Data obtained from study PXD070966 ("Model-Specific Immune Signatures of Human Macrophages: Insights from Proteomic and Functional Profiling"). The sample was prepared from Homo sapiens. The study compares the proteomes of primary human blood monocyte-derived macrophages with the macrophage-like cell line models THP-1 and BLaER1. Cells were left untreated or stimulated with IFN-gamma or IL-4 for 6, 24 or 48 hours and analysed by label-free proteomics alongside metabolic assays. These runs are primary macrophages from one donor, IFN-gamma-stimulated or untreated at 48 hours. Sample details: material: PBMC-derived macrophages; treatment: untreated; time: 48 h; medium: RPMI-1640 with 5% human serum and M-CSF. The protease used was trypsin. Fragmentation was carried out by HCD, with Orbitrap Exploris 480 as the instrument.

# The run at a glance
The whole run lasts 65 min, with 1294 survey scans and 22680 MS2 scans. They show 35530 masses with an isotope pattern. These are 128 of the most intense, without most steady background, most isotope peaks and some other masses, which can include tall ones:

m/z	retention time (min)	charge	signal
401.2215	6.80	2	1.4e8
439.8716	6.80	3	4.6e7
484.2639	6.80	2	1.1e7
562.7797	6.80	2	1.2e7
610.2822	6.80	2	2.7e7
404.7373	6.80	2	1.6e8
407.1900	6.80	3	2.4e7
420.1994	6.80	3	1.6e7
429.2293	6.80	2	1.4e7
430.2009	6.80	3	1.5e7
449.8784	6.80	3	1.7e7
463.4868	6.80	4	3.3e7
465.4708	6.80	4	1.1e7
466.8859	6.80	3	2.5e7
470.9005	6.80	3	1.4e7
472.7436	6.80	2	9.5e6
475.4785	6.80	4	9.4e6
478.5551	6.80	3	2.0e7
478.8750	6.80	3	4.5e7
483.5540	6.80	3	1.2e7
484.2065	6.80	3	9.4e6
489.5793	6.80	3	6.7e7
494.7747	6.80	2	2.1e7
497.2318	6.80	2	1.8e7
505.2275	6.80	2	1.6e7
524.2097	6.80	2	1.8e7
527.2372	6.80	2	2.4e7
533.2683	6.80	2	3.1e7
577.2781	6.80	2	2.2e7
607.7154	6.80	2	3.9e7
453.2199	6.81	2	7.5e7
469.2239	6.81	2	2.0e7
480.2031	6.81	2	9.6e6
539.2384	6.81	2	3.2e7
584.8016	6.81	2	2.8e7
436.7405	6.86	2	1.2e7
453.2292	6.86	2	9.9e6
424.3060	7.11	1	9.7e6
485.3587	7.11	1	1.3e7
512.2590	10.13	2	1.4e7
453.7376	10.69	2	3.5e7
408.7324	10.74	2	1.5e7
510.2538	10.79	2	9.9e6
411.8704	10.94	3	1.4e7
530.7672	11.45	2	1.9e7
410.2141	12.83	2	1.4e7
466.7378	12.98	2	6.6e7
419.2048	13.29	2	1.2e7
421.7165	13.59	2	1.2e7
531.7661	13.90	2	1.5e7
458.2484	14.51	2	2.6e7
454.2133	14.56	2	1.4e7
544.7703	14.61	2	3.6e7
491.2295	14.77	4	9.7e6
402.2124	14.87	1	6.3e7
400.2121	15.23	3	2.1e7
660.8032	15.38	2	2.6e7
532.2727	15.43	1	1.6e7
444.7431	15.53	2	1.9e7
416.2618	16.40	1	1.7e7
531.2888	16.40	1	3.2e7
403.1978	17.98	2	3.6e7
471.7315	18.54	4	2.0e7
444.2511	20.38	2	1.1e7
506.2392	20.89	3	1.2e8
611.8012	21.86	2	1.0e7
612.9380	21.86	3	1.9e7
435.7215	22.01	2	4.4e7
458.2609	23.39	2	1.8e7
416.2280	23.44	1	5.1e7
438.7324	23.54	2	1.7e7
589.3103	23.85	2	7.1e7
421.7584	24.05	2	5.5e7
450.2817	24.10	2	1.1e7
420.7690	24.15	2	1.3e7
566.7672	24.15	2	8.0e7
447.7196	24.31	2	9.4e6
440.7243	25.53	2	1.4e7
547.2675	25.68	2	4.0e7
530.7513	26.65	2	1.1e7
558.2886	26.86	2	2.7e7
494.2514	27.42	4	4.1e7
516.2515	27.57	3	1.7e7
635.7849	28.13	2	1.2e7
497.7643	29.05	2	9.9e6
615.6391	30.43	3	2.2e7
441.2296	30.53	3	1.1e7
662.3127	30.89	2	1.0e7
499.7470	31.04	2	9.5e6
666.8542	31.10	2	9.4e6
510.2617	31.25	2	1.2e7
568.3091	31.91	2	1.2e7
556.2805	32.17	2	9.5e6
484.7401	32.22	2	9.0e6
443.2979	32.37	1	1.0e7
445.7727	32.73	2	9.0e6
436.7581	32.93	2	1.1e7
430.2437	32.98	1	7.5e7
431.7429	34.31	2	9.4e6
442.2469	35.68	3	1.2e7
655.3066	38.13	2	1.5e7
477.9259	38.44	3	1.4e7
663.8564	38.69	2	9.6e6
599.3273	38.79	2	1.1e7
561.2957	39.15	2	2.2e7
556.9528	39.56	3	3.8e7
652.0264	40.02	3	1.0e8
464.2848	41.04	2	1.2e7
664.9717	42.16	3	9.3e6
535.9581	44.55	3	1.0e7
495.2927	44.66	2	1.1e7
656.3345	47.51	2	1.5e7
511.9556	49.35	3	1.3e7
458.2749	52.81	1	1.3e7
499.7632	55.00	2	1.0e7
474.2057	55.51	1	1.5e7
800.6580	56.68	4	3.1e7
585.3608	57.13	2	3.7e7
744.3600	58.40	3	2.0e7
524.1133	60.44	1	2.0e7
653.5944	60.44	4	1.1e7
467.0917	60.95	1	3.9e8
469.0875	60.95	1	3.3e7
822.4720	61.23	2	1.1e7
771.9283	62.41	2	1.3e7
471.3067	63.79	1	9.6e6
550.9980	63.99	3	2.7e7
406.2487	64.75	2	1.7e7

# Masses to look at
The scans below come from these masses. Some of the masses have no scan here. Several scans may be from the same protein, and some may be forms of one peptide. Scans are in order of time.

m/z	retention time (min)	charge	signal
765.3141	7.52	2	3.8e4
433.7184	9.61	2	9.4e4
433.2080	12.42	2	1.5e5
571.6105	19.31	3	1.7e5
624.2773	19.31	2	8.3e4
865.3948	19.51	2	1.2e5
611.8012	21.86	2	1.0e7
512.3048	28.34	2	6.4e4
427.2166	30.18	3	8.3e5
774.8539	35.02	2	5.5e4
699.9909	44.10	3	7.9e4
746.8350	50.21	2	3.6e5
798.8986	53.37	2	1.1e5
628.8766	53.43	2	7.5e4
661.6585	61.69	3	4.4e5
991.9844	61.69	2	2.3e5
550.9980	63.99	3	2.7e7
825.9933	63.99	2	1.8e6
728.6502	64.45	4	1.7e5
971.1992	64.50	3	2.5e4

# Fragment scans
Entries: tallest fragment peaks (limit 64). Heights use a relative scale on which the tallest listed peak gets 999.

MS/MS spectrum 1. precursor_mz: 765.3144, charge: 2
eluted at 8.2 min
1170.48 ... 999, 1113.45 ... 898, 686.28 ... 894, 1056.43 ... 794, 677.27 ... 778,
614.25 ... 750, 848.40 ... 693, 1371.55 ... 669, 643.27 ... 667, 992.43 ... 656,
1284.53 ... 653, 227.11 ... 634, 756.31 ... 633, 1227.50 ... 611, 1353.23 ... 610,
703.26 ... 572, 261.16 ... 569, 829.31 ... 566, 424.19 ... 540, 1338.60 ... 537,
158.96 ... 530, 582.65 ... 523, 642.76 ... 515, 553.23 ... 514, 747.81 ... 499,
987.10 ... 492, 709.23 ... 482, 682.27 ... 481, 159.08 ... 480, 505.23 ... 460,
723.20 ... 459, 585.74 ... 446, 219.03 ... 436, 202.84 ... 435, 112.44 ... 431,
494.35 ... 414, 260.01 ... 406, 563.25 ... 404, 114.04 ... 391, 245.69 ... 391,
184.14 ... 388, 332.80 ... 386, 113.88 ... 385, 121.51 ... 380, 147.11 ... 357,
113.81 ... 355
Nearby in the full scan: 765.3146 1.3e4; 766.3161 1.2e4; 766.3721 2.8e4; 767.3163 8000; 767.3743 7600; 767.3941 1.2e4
Call: ASSGGGGGGLM[Oxidation]EEM[Dioxidation]NK
Probability correct: 90%
Runners-up: none close
Peaks accounted for:
* 147.11 = y1
* 261.16 = y2
* 424.19 = y3
* 553.23 = y4
* 682.27 = y5
* 829.31 = y6
* 1056.43 = y9
* 1113.45 = y10
* 1170.48 = y11
* 585.74 = y11^2
* 1227.50 = y12
* 614.25 = y12^2
* 1284.53 = y13
* 642.76 = y13^2
* 1371.55 = y14
* 686.28 = y14^2
* 159.08 = b2
* 992.43 = y9-CH4SO
* 677.27 = y14-H2O^2
* 756.31 = p-H2O^2
* 643.27 = y13^2 M+1

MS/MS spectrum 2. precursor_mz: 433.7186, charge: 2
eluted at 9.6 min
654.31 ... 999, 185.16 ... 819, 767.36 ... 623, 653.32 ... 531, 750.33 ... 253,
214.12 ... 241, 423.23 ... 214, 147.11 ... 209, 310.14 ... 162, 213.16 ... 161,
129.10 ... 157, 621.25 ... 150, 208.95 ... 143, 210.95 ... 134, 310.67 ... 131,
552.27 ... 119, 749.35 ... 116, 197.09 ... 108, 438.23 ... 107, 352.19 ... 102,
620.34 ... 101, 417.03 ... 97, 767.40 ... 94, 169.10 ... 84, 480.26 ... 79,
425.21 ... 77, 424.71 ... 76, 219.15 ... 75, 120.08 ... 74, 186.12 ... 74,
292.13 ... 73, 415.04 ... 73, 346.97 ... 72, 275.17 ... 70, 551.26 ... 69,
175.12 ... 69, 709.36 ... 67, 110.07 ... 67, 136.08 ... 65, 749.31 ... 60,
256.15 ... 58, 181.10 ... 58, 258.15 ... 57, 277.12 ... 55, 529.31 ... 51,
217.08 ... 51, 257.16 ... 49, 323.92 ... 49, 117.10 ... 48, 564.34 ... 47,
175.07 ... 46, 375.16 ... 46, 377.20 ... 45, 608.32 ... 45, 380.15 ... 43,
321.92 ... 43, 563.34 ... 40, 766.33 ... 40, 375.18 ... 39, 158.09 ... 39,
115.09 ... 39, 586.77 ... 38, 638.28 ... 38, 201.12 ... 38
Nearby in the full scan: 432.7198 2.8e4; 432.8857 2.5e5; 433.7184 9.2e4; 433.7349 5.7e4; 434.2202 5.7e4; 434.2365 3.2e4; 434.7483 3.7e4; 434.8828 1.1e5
Call: VNTELM[Dioxidation]K
Probability correct: 90%
Runners-up: none close
Peaks accounted for:
* 147.11 = y1
* 310.14 = y2
* 423.23 = y3
* 552.27 = y4
* 653.32 = y5
* 767.36 = y6
* 214.12 = b2
* 129.10 = y1-H2O
* 749.35 = y6-H2O
* 750.33 = y6-NH3
* 375.18 = y6-H2O^2
* 197.09 = b2-NH3
* 186.12 = a2
* 424.71 = p-H2O^2
* 425.21 = p-NH3^2

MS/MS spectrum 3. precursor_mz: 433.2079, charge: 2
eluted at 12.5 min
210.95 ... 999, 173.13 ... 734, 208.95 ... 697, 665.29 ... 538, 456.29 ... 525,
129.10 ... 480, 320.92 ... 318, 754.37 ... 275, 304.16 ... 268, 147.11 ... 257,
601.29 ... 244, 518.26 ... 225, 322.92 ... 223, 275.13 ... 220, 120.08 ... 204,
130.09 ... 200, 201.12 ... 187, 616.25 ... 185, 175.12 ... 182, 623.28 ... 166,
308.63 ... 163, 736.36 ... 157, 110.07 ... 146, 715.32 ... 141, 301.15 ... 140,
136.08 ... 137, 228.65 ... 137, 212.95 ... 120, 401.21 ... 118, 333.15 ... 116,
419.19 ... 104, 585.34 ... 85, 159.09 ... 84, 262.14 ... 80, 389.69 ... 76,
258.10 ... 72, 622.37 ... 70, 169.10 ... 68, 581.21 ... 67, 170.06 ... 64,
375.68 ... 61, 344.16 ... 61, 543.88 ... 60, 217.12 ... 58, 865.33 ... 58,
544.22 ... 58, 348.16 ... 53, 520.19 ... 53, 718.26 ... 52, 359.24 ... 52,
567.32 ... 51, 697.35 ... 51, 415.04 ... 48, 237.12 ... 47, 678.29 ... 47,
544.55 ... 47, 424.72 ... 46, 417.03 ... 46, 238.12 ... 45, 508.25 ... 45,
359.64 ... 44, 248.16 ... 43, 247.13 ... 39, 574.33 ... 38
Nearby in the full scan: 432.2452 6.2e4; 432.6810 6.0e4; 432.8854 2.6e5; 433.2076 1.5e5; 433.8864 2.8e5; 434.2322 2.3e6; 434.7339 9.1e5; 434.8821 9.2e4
Call: SLM[Oxidation]VDER
Probability correct: 99%
Runners-up: none close
Peaks accounted for:
* 175.12 = y1
* 304.16 = y2
* 419.19 = y3
* 518.26 = y4
* 665.29 = y5
* 333.15 = y5^2
* 389.69 = y6^2
* 201.12 = b2
* 348.16 = b3
* 601.29 = y5-CH4SO
* 301.15 = y5-CH4SO^2
* 173.13 = a2
* 401.21 = p-CH4SO^2
Likely interfering peptide: HHPEDVEPALR/3 at m/z 433.89, with b2 275.13, y3 359.24, y4 456.29, y5 585.34, b5 616.25, b6 715.32

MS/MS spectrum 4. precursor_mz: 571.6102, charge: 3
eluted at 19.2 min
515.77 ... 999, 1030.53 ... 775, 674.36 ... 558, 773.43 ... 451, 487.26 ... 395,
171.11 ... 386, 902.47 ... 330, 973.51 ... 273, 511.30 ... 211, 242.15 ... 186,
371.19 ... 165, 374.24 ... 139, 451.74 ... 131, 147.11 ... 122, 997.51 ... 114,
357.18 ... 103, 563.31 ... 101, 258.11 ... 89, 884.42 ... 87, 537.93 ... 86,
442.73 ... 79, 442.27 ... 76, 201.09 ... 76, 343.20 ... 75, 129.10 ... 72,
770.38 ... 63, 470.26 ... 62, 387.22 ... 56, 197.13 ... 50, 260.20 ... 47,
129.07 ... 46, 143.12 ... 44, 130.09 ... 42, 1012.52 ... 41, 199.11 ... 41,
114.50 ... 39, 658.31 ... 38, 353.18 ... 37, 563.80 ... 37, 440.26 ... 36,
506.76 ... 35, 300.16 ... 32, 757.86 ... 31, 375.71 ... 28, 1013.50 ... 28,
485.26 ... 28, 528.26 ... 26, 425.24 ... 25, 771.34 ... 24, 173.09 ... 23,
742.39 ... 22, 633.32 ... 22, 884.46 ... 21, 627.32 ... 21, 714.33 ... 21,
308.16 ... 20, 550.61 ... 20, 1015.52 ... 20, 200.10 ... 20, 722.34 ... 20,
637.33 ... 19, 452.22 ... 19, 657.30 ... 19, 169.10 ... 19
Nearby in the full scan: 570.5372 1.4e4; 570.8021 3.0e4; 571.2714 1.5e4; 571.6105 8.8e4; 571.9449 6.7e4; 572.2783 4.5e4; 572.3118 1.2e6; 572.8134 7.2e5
Call: TPAQYDASELK[Carbamidomethyl]ASM[Oxidation]K
Probability correct: 40%
Runners-up: none close
Peaks accounted for:
* 147.11 = y1
* 452.22 = y4
* 637.33 = y5
* 375.71 = y6^2
* 658.31 = y11^2
* 722.34 = y12^2
* 757.86 = y13^2
* 537.93 = y14^3
* 199.11 = b2
* 129.10 = y1-H2O
* 130.09 = y1-NH3
* 171.11 = a2
* 242.15 = a3

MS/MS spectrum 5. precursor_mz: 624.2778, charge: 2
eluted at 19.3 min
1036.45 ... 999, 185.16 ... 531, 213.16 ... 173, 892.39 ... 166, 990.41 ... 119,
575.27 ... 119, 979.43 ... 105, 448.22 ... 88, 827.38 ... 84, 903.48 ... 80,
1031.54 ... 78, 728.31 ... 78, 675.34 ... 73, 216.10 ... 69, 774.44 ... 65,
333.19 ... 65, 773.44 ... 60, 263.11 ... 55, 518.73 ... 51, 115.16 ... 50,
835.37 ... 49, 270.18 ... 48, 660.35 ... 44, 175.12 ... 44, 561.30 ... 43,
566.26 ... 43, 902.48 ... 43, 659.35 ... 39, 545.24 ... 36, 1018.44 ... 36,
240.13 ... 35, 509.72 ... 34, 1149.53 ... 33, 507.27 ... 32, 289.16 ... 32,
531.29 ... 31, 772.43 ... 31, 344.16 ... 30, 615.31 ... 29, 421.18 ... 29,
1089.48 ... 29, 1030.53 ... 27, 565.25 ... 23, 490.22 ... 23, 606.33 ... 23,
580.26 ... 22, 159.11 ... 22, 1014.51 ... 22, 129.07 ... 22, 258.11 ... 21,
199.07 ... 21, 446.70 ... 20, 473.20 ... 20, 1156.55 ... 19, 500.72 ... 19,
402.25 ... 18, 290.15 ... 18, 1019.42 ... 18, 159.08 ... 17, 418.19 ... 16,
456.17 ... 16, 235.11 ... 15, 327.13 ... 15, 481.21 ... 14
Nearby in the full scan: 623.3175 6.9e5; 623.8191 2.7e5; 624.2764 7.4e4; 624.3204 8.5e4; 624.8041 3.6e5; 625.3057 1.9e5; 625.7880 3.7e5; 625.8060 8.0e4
Call: ASVM[Dioxidation]VYDDTSK
Probability correct: 40%
Runners-up: none close
Peaks accounted for:
* 565.25 = y5
* 728.31 = y6
* 827.38 = y7
* 990.41 = y8
* 1089.48 = y9
* 545.24 = y9^2
* 159.08 = b2
* 421.18 = b4
* 240.13 = b3-H2O

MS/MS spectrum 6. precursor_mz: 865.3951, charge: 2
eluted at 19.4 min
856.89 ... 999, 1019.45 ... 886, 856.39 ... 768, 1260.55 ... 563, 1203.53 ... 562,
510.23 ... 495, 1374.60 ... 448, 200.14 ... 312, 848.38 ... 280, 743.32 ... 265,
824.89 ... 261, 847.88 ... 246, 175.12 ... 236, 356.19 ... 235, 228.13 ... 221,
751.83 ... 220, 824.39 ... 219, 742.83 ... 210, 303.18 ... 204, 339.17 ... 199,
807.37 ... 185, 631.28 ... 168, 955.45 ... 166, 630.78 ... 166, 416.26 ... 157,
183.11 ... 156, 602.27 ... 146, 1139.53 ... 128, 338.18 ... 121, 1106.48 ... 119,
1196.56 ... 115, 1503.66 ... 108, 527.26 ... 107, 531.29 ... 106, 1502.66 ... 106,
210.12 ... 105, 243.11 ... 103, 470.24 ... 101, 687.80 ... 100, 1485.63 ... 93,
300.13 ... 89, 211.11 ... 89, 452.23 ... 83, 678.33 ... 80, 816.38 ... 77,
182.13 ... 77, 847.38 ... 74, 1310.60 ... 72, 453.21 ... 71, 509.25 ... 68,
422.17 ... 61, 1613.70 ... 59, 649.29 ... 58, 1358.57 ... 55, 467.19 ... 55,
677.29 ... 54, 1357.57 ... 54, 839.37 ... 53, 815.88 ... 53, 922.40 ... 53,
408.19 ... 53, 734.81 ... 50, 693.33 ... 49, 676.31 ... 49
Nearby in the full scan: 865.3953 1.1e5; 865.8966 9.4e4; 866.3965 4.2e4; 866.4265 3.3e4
Call: QVQNGPSPDEM[Oxidation]DIQR
Probability correct: 99%
Runners-up: none close
Peaks accounted for:
* 175.12 = y1
* 303.18 = y2
* 416.26 = y3
* 531.29 = y4
* 678.33 = y5
* 807.37 = y6
* 922.40 = y7
* 1019.45 = y8
* 510.23 = y8^2
* 1106.48 = y9
* 1203.53 = y10
* 602.27 = y10^2
* 1260.55 = y11
* 630.78 = y11^2
* 1374.60 = y12
* 687.80 = y12^2
* 1502.66 = y13
* 751.83 = y13^2
* 228.13 = b2
* 356.19 = b3
* 470.24 = b4
* 527.26 = b5
* 955.45 = y8-CH4SO
* 1139.53 = y10-CH4SO
* 1196.56 = y11-CH4SO
* 1310.60 = y12-CH4SO
* 1357.57 = y12-NH3
* 1485.63 = y13-NH3
* 742.83 = y13-H2O^2
* 743.32 = y13-NH3^2
* 210.12 = b2-H2O
* 211.11 = b2-NH3
* 338.18 = b3-H2O
* 339.17 = b3-NH3
* 452.23 = b4-H2O
* 453.21 = b4-NH3
* 509.25 = b5-H2O
* 693.33 = b7-H2O
* 200.14 = a2
* 856.39 = p-H2O^2
* 856.89 = p-NH3^2
* 243.11 = int. QN
* 300.13 = int. QNG
* 631.28 = y11^2 M+1
* 1358.57 = y12-NH3 M+1
* 1503.66 = y13 M+1

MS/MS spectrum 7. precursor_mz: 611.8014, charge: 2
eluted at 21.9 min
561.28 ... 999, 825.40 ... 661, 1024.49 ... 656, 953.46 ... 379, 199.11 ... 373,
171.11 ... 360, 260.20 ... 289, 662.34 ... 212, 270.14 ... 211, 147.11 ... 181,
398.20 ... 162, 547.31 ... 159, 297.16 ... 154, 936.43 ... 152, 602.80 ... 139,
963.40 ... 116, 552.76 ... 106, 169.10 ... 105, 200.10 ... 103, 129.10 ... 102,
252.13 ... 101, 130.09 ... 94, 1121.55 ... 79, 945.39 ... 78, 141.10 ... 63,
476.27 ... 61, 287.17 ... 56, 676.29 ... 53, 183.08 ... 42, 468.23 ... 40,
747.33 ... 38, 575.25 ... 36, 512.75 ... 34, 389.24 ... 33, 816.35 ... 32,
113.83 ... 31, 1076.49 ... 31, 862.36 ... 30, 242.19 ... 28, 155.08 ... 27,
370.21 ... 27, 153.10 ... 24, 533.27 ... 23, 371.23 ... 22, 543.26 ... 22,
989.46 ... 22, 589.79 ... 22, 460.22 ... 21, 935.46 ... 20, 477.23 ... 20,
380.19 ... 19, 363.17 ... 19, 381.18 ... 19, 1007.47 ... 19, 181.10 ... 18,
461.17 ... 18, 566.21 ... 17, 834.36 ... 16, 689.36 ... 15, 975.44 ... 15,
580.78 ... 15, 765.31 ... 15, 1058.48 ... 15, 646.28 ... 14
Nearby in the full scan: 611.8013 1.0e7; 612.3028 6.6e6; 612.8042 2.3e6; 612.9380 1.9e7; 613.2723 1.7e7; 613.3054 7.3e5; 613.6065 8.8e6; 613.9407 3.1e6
Call: TPAQYDASELK
Probability correct: 99%
Runners-up: none close
Peaks accounted for:
* 147.11 = y1
* 260.20 = y2
* 389.24 = y3
* 476.27 = y4
* 547.31 = y5
* 662.34 = y6
* 825.40 = y7
* 953.46 = y8
* 477.23 = y8^2
* 1024.49 = y9
* 512.75 = y9^2
* 1121.55 = y10
* 199.11 = b2
* 270.14 = b3
* 398.20 = b4
* 676.29 = b6
* 747.33 = b7
* 834.36 = b8
* 963.40 = b9
* 1076.49 = b10
* 129.10 = y1-H2O
* 130.09 = y1-NH3
* 242.19 = y2-H2O
* 371.23 = y3-H2O
* 936.43 = y8-NH3
* 468.23 = y8-H2O^2
* 1007.47 = y9-NH3
* 552.76 = y10-NH3^2
* 181.10 = b2-H2O
* 252.13 = b3-H2O
* 380.19 = b4-H2O
* 381.18 = b4-NH3
* 543.26 = b5-H2O
* 816.35 = b8-H2O
* 945.39 = b9-H2O
* 1058.48 = b10-H2O
* 171.11 = a2
* 370.21 = a4
* 602.80 = p-H2O^2
* 141.10 = int. PA-CO
* 169.10 = int. PA
* 200.10 = int. AQ
* 297.16 = int. PAQ
* 363.17 = int. AQY
* 460.22 = int. PAQY
* 575.25 = int. PAQYD
* 646.28 = int. PAQYDA

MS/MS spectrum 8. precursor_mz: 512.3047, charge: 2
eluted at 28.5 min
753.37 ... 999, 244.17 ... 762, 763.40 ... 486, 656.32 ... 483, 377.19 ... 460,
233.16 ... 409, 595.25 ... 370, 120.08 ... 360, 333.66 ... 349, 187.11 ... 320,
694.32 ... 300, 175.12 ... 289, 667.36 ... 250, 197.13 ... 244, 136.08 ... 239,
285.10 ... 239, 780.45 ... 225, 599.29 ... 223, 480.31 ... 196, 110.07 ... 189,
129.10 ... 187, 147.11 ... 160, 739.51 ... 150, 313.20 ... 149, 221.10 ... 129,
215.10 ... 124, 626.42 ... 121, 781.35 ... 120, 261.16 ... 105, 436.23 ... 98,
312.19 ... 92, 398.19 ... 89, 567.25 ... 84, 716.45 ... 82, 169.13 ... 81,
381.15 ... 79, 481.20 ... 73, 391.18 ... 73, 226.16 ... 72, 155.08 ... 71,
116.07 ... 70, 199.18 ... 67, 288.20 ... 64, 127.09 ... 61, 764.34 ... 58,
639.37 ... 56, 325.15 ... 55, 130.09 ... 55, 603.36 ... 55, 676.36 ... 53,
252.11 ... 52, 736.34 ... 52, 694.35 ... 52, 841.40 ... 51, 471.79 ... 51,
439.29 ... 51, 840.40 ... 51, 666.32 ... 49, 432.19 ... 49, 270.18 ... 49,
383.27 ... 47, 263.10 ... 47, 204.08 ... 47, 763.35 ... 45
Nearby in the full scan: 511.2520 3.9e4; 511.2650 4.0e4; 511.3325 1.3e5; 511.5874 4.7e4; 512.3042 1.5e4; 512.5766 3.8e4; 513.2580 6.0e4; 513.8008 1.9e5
Call: M[Oxidation]HLGLVIPK
Probability correct: 99%
Runners-up: none close
Peaks accounted for:
* 147.11 = y1
* 244.17 = y2
* 626.42 = y6
* 739.51 = y7
* 285.10 = b2
* 398.19 = b3
* 667.36 = b6
* 780.45 = b7
* 129.10 = y1-H2O
* 130.09 = y1-NH3
* 226.16 = y2-H2O
* 439.29 = y4-NH3
* 221.10 = b2-CH4SO
* 603.36 = b6-CH4SO
* 716.45 = b7-CH4SO
* 639.37 = a6
* 480.31 = p-CH4SO^2
* 270.18 = int. GLV
* 383.27 = int. LGLV
* 110.07 = imm(H)

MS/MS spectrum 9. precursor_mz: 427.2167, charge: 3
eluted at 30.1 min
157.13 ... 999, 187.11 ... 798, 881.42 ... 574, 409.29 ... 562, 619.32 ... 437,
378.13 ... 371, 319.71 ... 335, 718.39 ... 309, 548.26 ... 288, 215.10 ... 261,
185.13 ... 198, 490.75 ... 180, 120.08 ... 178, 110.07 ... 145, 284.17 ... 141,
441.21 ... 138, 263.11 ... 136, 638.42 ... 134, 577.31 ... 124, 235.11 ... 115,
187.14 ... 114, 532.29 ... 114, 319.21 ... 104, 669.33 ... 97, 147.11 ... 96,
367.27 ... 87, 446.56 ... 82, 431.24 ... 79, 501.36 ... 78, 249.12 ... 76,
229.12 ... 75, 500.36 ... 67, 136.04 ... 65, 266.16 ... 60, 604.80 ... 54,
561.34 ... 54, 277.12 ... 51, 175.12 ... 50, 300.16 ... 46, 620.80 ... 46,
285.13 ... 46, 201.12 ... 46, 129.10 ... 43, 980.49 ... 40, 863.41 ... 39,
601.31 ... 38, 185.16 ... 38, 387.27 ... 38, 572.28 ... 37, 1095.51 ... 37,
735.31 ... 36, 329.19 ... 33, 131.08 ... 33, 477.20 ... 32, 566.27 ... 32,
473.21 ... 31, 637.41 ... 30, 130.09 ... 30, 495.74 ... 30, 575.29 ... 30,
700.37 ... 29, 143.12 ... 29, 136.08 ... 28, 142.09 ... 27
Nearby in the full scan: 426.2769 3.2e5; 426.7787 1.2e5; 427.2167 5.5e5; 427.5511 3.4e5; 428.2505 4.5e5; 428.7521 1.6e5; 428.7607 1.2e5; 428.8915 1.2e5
Call: ALDVM[Dioxidation]VSTFHK
Probability correct: 90%
Runners-up: none close
Peaks accounted for:
* 147.11 = y1
* 284.17 = y2
* 431.24 = y3
* 532.29 = y4
* 619.32 = y5
* 718.39 = y6
* 881.42 = y7
* 441.21 = y7^2
* 980.49 = y8
* 490.75 = y8^2
* 1095.51 = y9
* 548.26 = y9^2
* 604.80 = y10^2
* 185.13 = b2
* 300.16 = b3
* 129.10 = y1-H2O
* 130.09 = y1-NH3
* 266.16 = y2-H2O
* 601.31 = y5-H2O
* 700.37 = y6-H2O
* 863.41 = y7-H2O
* 157.13 = a2
* 187.11 = int. VS
* 201.12 = int. LD-CO
* 215.10 = int. DV
* 229.12 = int. LD
* 235.11 = int. VM[Dioxidation]-CO
* 249.12 = int. TF
* 263.11 = int. VM[Dioxidation]
* 285.13 = int. FH
* 378.13 = int. DVM[Dioxidation]
* 473.21 = int. STFH
* 477.20 = int. DVM[Dioxidation]V
* 110.07 = imm(H)
* 120.08 = imm(F)

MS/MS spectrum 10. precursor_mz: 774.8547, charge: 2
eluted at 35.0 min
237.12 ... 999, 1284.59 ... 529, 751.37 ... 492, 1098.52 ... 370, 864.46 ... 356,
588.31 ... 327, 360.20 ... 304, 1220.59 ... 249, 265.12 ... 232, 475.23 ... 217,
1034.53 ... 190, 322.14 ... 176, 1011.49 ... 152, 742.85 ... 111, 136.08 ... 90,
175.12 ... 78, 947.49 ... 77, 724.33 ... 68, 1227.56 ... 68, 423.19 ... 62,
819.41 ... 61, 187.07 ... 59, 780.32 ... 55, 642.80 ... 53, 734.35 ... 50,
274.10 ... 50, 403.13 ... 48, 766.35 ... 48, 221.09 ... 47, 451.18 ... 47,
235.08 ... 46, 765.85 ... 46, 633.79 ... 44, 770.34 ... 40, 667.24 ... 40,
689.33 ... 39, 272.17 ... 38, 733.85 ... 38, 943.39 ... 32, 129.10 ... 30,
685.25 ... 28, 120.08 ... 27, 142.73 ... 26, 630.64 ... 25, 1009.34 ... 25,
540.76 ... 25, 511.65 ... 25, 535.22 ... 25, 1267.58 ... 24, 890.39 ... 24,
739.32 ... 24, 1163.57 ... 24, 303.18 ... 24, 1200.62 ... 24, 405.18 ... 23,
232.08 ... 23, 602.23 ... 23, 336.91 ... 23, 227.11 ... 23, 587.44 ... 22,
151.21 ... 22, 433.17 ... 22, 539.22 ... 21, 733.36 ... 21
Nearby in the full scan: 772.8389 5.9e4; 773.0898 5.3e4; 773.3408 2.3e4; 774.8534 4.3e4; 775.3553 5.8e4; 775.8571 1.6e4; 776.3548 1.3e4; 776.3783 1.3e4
Call: TYGESM[Oxidation]LYLDGQR
Probability correct: 99%
Runners-up: none close
Peaks accounted for:
* 175.12 = y1
* 303.18 = y2
* 360.20 = y3
* 475.23 = y4
* 588.31 = y5
* 751.37 = y6
* 864.46 = y7
* 1011.49 = y8
* 1098.52 = y9
* 1227.56 = y10
* 1284.59 = y11
* 642.80 = y11^2
* 724.33 = y12^2
* 265.12 = b2
* 322.14 = b3
* 451.18 = b4
* 685.25 = b6
* 733.36 = y6-H2O
* 734.35 = y6-NH3
* 947.49 = y8-CH4SO
* 1034.53 = y9-CH4SO
* 540.76 = y9-H2O^2
* 1163.57 = y10-CH4SO
* 1220.59 = y11-CH4SO
* 633.79 = y11-H2O^2
* 433.17 = b4-H2O
* 667.24 = b6-H2O
* 780.32 = b7-H2O
* 943.39 = b8-H2O
* 237.12 = a2
* 423.19 = a4
* 742.85 = p-CH4SO^2
* 765.85 = p-H2O^2
* 187.07 = int. GE
* 221.09 = int. YG
* 235.08 = int. SM[Oxidation]
* 274.10 = int. GES
* 136.08 = imm(Y)
* 766.35 = p-H2O^2 M+1

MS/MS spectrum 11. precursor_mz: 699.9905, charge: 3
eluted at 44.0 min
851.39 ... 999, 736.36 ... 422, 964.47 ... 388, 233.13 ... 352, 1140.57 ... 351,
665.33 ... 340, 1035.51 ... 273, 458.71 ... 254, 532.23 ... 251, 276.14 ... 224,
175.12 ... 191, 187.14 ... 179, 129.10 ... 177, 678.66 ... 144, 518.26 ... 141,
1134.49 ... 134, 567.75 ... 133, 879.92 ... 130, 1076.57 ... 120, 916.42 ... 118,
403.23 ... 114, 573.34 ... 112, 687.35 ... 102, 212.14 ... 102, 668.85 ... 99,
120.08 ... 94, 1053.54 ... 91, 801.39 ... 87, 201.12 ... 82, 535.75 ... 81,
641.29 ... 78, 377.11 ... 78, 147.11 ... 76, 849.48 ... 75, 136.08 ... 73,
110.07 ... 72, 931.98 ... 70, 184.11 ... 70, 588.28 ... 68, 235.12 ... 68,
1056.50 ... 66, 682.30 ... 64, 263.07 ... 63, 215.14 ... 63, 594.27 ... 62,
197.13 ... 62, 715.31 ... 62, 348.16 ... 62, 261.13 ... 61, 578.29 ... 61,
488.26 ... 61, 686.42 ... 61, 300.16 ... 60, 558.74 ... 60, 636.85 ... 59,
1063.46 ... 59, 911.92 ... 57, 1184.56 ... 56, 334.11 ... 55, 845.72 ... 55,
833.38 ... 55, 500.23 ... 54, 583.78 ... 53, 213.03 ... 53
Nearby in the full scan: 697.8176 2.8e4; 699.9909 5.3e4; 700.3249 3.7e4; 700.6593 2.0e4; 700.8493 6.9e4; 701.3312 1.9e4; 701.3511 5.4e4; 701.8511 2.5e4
Call: M[Oxidation]KPAGSVNDM[Oxidation]ALDAFDLDR
Probability correct: 99%
Runners-up: none close
Peaks accounted for:
* 175.12 = y1
* 403.23 = y3
* 518.26 = y4
* 665.33 = y5
* 736.36 = y6
* 851.39 = y7
* 964.47 = y8
* 1035.51 = y9
* 911.92 = y17^2
* 276.14 = b2
* 588.28 = b6
* 687.35 = b7
* 801.39 = b8
* 916.42 = b9
* 458.71 = b9^2
* 1063.46 = b10
* 532.23 = b10^2
* 1134.49 = b11
* 567.75 = b11^2
* 833.38 = y7-H2O
* 879.92 = y17-CH4SO^2
* 212.14 = b2-CH4SO
* 558.74 = b11-H2O^2
* 678.66 = p-CH4SO^3
* 263.07 = int. DM[Oxidation]
* 300.16 = int. ALD
* 334.11 = int. DM[Oxidation]A
* 377.11 = int. NDM[Oxidation]
* 120.08 = imm(F)
Likely interfering peptide: M[Oxidation]ISGM[Oxidation]YLGEIVR/2 at m/z 700.85, with b2 261.13, b3 348.16, y5 573.34, y6 686.42, y7 849.48, y9 1053.54, y10 1140.57

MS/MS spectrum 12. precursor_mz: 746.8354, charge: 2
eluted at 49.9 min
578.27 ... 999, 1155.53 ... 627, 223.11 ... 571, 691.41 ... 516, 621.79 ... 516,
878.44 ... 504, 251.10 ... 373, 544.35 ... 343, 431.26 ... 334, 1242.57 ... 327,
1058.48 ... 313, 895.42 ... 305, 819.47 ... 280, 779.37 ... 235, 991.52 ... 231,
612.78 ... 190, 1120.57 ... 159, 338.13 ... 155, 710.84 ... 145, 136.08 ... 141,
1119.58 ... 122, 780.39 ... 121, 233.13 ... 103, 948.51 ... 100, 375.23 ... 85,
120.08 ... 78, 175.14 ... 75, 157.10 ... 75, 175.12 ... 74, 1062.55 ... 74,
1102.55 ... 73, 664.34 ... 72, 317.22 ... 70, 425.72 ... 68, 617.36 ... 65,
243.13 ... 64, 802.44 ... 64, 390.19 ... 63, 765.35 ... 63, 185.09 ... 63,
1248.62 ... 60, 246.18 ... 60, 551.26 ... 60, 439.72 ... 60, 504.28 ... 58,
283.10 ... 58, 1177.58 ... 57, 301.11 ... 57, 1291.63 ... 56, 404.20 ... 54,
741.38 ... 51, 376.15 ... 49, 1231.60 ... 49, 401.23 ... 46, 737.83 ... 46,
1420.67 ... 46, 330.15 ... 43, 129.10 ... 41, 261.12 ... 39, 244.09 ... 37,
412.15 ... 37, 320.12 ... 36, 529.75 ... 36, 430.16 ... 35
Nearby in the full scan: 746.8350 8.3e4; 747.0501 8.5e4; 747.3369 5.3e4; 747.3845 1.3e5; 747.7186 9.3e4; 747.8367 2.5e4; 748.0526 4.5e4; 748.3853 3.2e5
Call: SYSPYDM[Dioxidation]LESIR
Probability correct: 90%
Runners-up: none close
Peaks accounted for:
* 175.12 = y1
* 375.23 = y3
* 504.28 = y4
* 617.36 = y5
* 780.39 = y6
* 895.42 = y7
* 1058.48 = y8
* 529.75 = y8^2
* 1155.53 = y9
* 578.27 = y9^2
* 1242.57 = y10
* 621.79 = y10^2
* 251.10 = b2
* 338.13 = b3
* 612.78 = y10-H2O^2
* 320.12 = b3-H2O
* 223.11 = a2
* 737.83 = p-H2O^2
* 157.10 = int. SP-CO
* 185.09 = int. SP
* 233.13 = int. PY-CO
* 243.13 = int. LE
* 261.12 = int. PY
* 376.15 = int. PYD
* 136.08 = imm(Y)

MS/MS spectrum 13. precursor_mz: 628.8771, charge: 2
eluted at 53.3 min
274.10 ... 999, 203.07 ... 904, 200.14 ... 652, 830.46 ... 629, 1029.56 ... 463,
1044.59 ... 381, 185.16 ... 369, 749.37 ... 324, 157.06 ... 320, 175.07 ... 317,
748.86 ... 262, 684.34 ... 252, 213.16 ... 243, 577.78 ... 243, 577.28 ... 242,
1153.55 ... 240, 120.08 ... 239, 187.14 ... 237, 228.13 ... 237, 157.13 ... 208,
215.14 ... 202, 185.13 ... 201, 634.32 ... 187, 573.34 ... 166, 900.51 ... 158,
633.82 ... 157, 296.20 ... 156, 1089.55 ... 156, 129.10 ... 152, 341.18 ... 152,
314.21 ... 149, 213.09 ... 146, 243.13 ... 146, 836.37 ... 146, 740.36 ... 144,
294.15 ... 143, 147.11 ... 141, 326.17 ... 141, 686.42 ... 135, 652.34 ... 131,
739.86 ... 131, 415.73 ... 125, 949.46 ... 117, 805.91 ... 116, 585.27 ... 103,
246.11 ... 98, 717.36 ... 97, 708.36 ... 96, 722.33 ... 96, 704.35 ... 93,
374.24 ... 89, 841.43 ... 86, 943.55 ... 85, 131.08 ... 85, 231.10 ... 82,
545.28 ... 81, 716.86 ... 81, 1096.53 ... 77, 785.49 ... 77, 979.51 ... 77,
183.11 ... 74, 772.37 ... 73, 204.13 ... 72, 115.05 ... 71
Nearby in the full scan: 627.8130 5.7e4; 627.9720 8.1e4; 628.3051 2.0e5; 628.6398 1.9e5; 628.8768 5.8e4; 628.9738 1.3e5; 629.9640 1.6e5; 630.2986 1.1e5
Call: LVTLPDITSVAK
Probability correct: 90%
Runners-up: none close
Peaks accounted for:
* 147.11 = y1
* 830.46 = y8
* 415.73 = y8^2
* 943.55 = y9
* 1044.59 = y10
* 213.16 = b2
* 314.21 = b3
* 129.10 = y1-H2O
* 200.14 = y2-H2O
* 296.20 = b3-H2O
* 185.16 = a2
Likely interfering peptide: SDALETLGFLNHYQM[Oxidation]K/3 at m/z 628.31, with b2 203.07, b3 274.10, y2 294.15, y4 585.27, y5 722.33, y6 836.37, y7 949.46, y8 1096.53, y9 1153.55

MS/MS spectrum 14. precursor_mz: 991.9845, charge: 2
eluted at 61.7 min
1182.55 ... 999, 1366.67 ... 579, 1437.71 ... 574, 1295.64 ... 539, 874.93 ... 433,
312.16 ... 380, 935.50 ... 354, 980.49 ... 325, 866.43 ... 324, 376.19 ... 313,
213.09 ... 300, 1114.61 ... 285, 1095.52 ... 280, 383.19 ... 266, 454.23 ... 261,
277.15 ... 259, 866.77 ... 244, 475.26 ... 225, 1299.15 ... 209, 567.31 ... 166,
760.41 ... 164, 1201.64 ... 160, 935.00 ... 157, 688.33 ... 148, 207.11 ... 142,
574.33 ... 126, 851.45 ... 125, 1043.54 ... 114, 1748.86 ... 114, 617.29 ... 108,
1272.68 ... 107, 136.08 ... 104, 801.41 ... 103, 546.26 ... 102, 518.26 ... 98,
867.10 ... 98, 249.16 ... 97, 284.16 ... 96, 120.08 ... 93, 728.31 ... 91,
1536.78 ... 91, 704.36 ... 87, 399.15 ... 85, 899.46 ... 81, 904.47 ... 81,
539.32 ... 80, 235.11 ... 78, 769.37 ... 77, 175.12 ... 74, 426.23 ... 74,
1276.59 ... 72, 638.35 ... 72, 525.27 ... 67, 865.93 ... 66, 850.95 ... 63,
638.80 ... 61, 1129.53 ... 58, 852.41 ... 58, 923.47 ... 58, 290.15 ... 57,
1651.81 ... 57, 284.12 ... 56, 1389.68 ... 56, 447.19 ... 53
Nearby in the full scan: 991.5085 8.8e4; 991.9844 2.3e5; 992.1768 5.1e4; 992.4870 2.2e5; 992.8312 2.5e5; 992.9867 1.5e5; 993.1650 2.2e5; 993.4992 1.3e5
Call: AYPDVAALSDGYWVVSNR
Probability correct: 99%
Runners-up: none close
Peaks accounted for:
* 175.12 = y1
* 376.19 = y3
* 475.26 = y4
* 574.33 = y5
* 760.41 = y6
* 923.47 = y7
* 980.49 = y8
* 1095.52 = y9
* 1182.55 = y10
* 1295.64 = y11
* 1366.67 = y12
* 1437.71 = y13
* 1536.78 = y14
* 1651.81 = y15
* 1748.86 = y16
* 874.93 = y16^2
* 235.11 = b2
* 447.19 = b4
* 546.26 = b5
* 617.29 = b6
* 688.33 = b7
* 801.41 = b8
* 865.93 = y16-H2O^2
* 207.11 = a2
* 213.09 = int. PD
* 312.16 = int. PDV
* 383.19 = int. PDVA
* 454.23 = int. PDVAA
* 567.31 = int. PDVAAL
* 136.08 = imm(Y)
Likely interfering peptide: LHLQSTDYGNFLANEASPLTVSVIDDR/3 at m/z 992.50, with y2 290.15, y4 518.26, y6 704.36, y8 904.47, y10 1114.61, b10 1129.53, y11 1201.64, y12 1272.68, b11 1276.59, b12 1389.68

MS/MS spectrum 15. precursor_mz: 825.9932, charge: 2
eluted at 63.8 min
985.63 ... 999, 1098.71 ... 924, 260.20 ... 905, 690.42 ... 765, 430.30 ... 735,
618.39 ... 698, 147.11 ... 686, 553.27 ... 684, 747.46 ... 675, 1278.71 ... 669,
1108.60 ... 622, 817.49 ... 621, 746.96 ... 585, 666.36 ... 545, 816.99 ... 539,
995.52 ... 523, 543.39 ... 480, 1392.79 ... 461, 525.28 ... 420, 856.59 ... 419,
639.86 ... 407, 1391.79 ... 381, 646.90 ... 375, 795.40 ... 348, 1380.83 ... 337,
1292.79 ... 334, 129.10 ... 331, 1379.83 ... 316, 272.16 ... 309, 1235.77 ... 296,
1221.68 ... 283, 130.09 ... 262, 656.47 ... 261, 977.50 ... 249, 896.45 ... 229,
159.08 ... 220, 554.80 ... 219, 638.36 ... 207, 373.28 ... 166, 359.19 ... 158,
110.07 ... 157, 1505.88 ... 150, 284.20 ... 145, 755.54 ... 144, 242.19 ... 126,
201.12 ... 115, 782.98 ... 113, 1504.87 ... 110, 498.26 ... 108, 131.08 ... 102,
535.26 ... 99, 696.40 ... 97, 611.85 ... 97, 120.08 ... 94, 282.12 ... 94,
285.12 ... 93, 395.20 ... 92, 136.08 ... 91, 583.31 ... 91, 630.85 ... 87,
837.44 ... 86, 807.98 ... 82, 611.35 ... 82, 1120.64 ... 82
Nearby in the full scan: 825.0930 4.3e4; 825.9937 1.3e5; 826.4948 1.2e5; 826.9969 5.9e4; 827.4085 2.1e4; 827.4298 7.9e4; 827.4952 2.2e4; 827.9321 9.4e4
Call: SALSGHLETVILGLLK
Probability correct: 99%
Runners-up: none close
Peaks accounted for:
* 147.11 = y1
* 260.20 = y2
* 373.28 = y3
* 430.30 = y4
* 543.39 = y5
* 656.47 = y6
* 755.54 = y7
* 856.59 = y8
* 985.63 = y9
* 1098.71 = y10
* 1235.77 = y11
* 618.39 = y11^2
* 1292.79 = y12
* 646.90 = y12^2
* 1379.83 = y13
* 690.42 = y13^2
* 746.96 = y14^2
* 159.08 = b2
* 272.16 = b3
* 359.19 = b4
* 553.27 = b6
* 666.36 = b7
* 795.40 = b8
* 896.45 = b9
* 995.52 = b10
* 498.26 = b10^2
* 1108.60 = b11
* 554.80 = b11^2
* 1221.68 = b12
* 611.35 = b12^2
* 1278.71 = b13
* 639.86 = b13^2
* 1391.79 = b14
* 696.40 = b14^2
* 1504.87 = b15
* 129.10 = y1-H2O
* 130.09 = y1-NH3
* 242.19 = y2-H2O
* 535.26 = b6-H2O
* 977.50 = b10-H2O
* 630.85 = b13-H2O^2
* 131.08 = a2
* 525.28 = a6
* 638.36 = a7
* 816.99 = p-H2O^2
* 201.12 = int. LS
* 282.12 = int. SGH
* 284.20 = int. ILG
* 395.20 = int. LSGH
* 110.07 = imm(H)
* 611.85 = b12^2 M+1
* 747.46 = y14^2 M+1
* 817.49 = p-H2O^2 M+1
* 1380.83 = y13 M+1
* 1392.79 = b14 M+1
* 1505.88 = b15 M+1

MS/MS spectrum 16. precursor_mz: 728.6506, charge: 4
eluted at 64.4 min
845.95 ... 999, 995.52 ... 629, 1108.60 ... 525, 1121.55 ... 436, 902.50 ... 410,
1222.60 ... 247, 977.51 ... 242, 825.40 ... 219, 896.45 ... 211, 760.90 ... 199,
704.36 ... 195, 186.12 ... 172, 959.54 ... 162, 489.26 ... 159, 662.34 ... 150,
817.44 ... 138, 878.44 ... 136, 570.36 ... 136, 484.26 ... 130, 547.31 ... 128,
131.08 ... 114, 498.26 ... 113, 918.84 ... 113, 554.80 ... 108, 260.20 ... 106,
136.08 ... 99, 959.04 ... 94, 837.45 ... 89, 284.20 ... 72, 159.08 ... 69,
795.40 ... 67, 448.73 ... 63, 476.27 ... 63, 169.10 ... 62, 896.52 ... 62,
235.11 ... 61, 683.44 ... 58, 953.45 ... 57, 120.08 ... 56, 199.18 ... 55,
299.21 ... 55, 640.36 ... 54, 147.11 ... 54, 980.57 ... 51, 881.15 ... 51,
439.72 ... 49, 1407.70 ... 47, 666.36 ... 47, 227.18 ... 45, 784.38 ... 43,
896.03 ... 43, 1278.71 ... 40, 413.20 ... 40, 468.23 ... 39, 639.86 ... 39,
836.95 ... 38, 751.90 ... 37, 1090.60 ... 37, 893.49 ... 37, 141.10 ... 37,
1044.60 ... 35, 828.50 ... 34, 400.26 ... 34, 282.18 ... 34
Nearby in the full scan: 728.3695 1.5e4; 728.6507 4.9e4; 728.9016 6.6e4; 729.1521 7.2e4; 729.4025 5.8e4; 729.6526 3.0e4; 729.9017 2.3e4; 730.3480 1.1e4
Relative to scan 15, this peptide measures about 1260.60 Da heavier. The peaks in common include scan 15's b10, b10^2, b11, b11^2, b13, b13^2, y1 and y2.
Call: SALSGHLETVILGLLK[Carbamidomethyl]TPAQYDASELK
Probability correct: 90%
Runners-up: none close
Peaks accounted for:
* 147.11 = y1
* 260.20 = y2
* 476.27 = y4
* 547.31 = y5
* 662.34 = y6
* 825.40 = y7
* 413.20 = y7^2
* 953.45 = y8
* 1121.55 = y10
* 1222.60 = y11
* 1407.70 = y12
* 704.36 = y12^2
* 760.90 = y13^2
* 817.44 = y14^2
* 845.95 = y15^2
* 902.50 = y16^2
* 959.04 = y17^2
* 159.08 = b2
* 666.36 = b7
* 795.40 = b8
* 896.45 = b9
* 448.73 = b9^2
* 995.52 = b10
* 498.26 = b10^2
* 1108.60 = b11
* 554.80 = b11^2
* 1278.71 = b13
* 639.86 = b13^2
* 896.03 = b17^2
* 468.23 = y8-H2O^2
* 751.90 = y13-H2O^2
* 836.95 = y15-H2O^2
* 837.45 = y15-NH3^2
* 893.49 = y16-H2O^2
* 878.44 = b9-H2O
* 439.72 = b9-H2O^2
* 977.51 = b10-H2O
* 489.26 = b10-H2O^2
* 1090.60 = b11-H2O
* 131.08 = a2
* 141.10 = int. PA-CO
* 169.10 = int. PA
* 199.18 = int. IL-CO
* 227.18 = int. IL
* 284.20 = int. ILG
* 299.21 = int. LK[Carbamidomethyl]
* 400.26 = int. LK[Carbamidomethyl]T
* 136.08 = imm(Y)
* 640.36 = b13^2 M+1
* 896.52 = b17^2 M+1
* 959.54 = y17^2 M+1

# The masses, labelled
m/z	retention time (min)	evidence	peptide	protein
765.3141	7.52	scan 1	ASSGGGGGGLM[Oxidation]EEM[Dioxidation]NK	EVL
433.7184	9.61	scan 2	VNTELM[Dioxidation]K	TPP1
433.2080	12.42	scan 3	SLM[Oxidation]VDER	APBB1IP
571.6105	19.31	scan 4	TPAQYDASELK[Carbamidomethyl]ASM[Oxidation]K (only a guess)	ANXA2 (or a close relative), if the peptide is right
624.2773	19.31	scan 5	ASVM[Dioxidation]VYDDTSK (only a guess)	EVL, if the peptide is right
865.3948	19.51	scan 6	QVQNGPSPDEM[Oxidation]DIQR	EVL
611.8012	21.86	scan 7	TPAQYDASELK	ANXA2 (or a close relative)
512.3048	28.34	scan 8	M[Oxidation]HLGLVIPK	ASPH
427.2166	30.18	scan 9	ALDVM[Dioxidation]VSTFHK	S100A4
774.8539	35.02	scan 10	TYGESM[Oxidation]LYLDGQR	ACOT9
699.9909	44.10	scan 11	M[Oxidation]KPAGSVNDM[Oxidation]ALDAFDLDR	EVL
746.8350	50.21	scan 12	SYSPYDM[Dioxidation]LESIR	ANXA2 (or a close relative)
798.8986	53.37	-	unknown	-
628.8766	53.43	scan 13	LVTLPDITSVAK	SDSL
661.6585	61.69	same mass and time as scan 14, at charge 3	AYPDVAALSDGYWVVSNR	TPP1
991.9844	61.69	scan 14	AYPDVAALSDGYWVVSNR	TPP1
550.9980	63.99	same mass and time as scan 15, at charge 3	SALSGHLETVILGLLK	ANXA2 (or a close relative)
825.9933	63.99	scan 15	SALSGHLETVILGLLK	ANXA2 (or a close relative)
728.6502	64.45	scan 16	SALSGHLETVILGLLK[Carbamidomethyl]TPAQYDASELK	ANXA2 (or a close relative)
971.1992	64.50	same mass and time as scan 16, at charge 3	SALSGHLETVILGLLK[Carbamidomethyl]TPAQYDASELK	ANXA2 (or a close relative)

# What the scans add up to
- Scans 1, 6 and 11: 3 peptides of Ena/VASP-like protein (EVL, Q9UI08). These scans cover residues 124-138, 258-273 and 364-382 of its 416 residues. Scan 5 may belong here too.
- Scans 2 and 14: 2 peptides of Tripeptidyl-peptidase 1 (TPP1, O14773). These scans cover residues 340-346 and 448-465 of its 563 residues.
- Scans 7, 12, 15 and 16: 4 peptides of Annexin A2 (ANXA2, P07355). These scans cover residues 89-115 and 234-245 of its 339 residues. Each could also come from a close relative. Scan 4 may belong here too.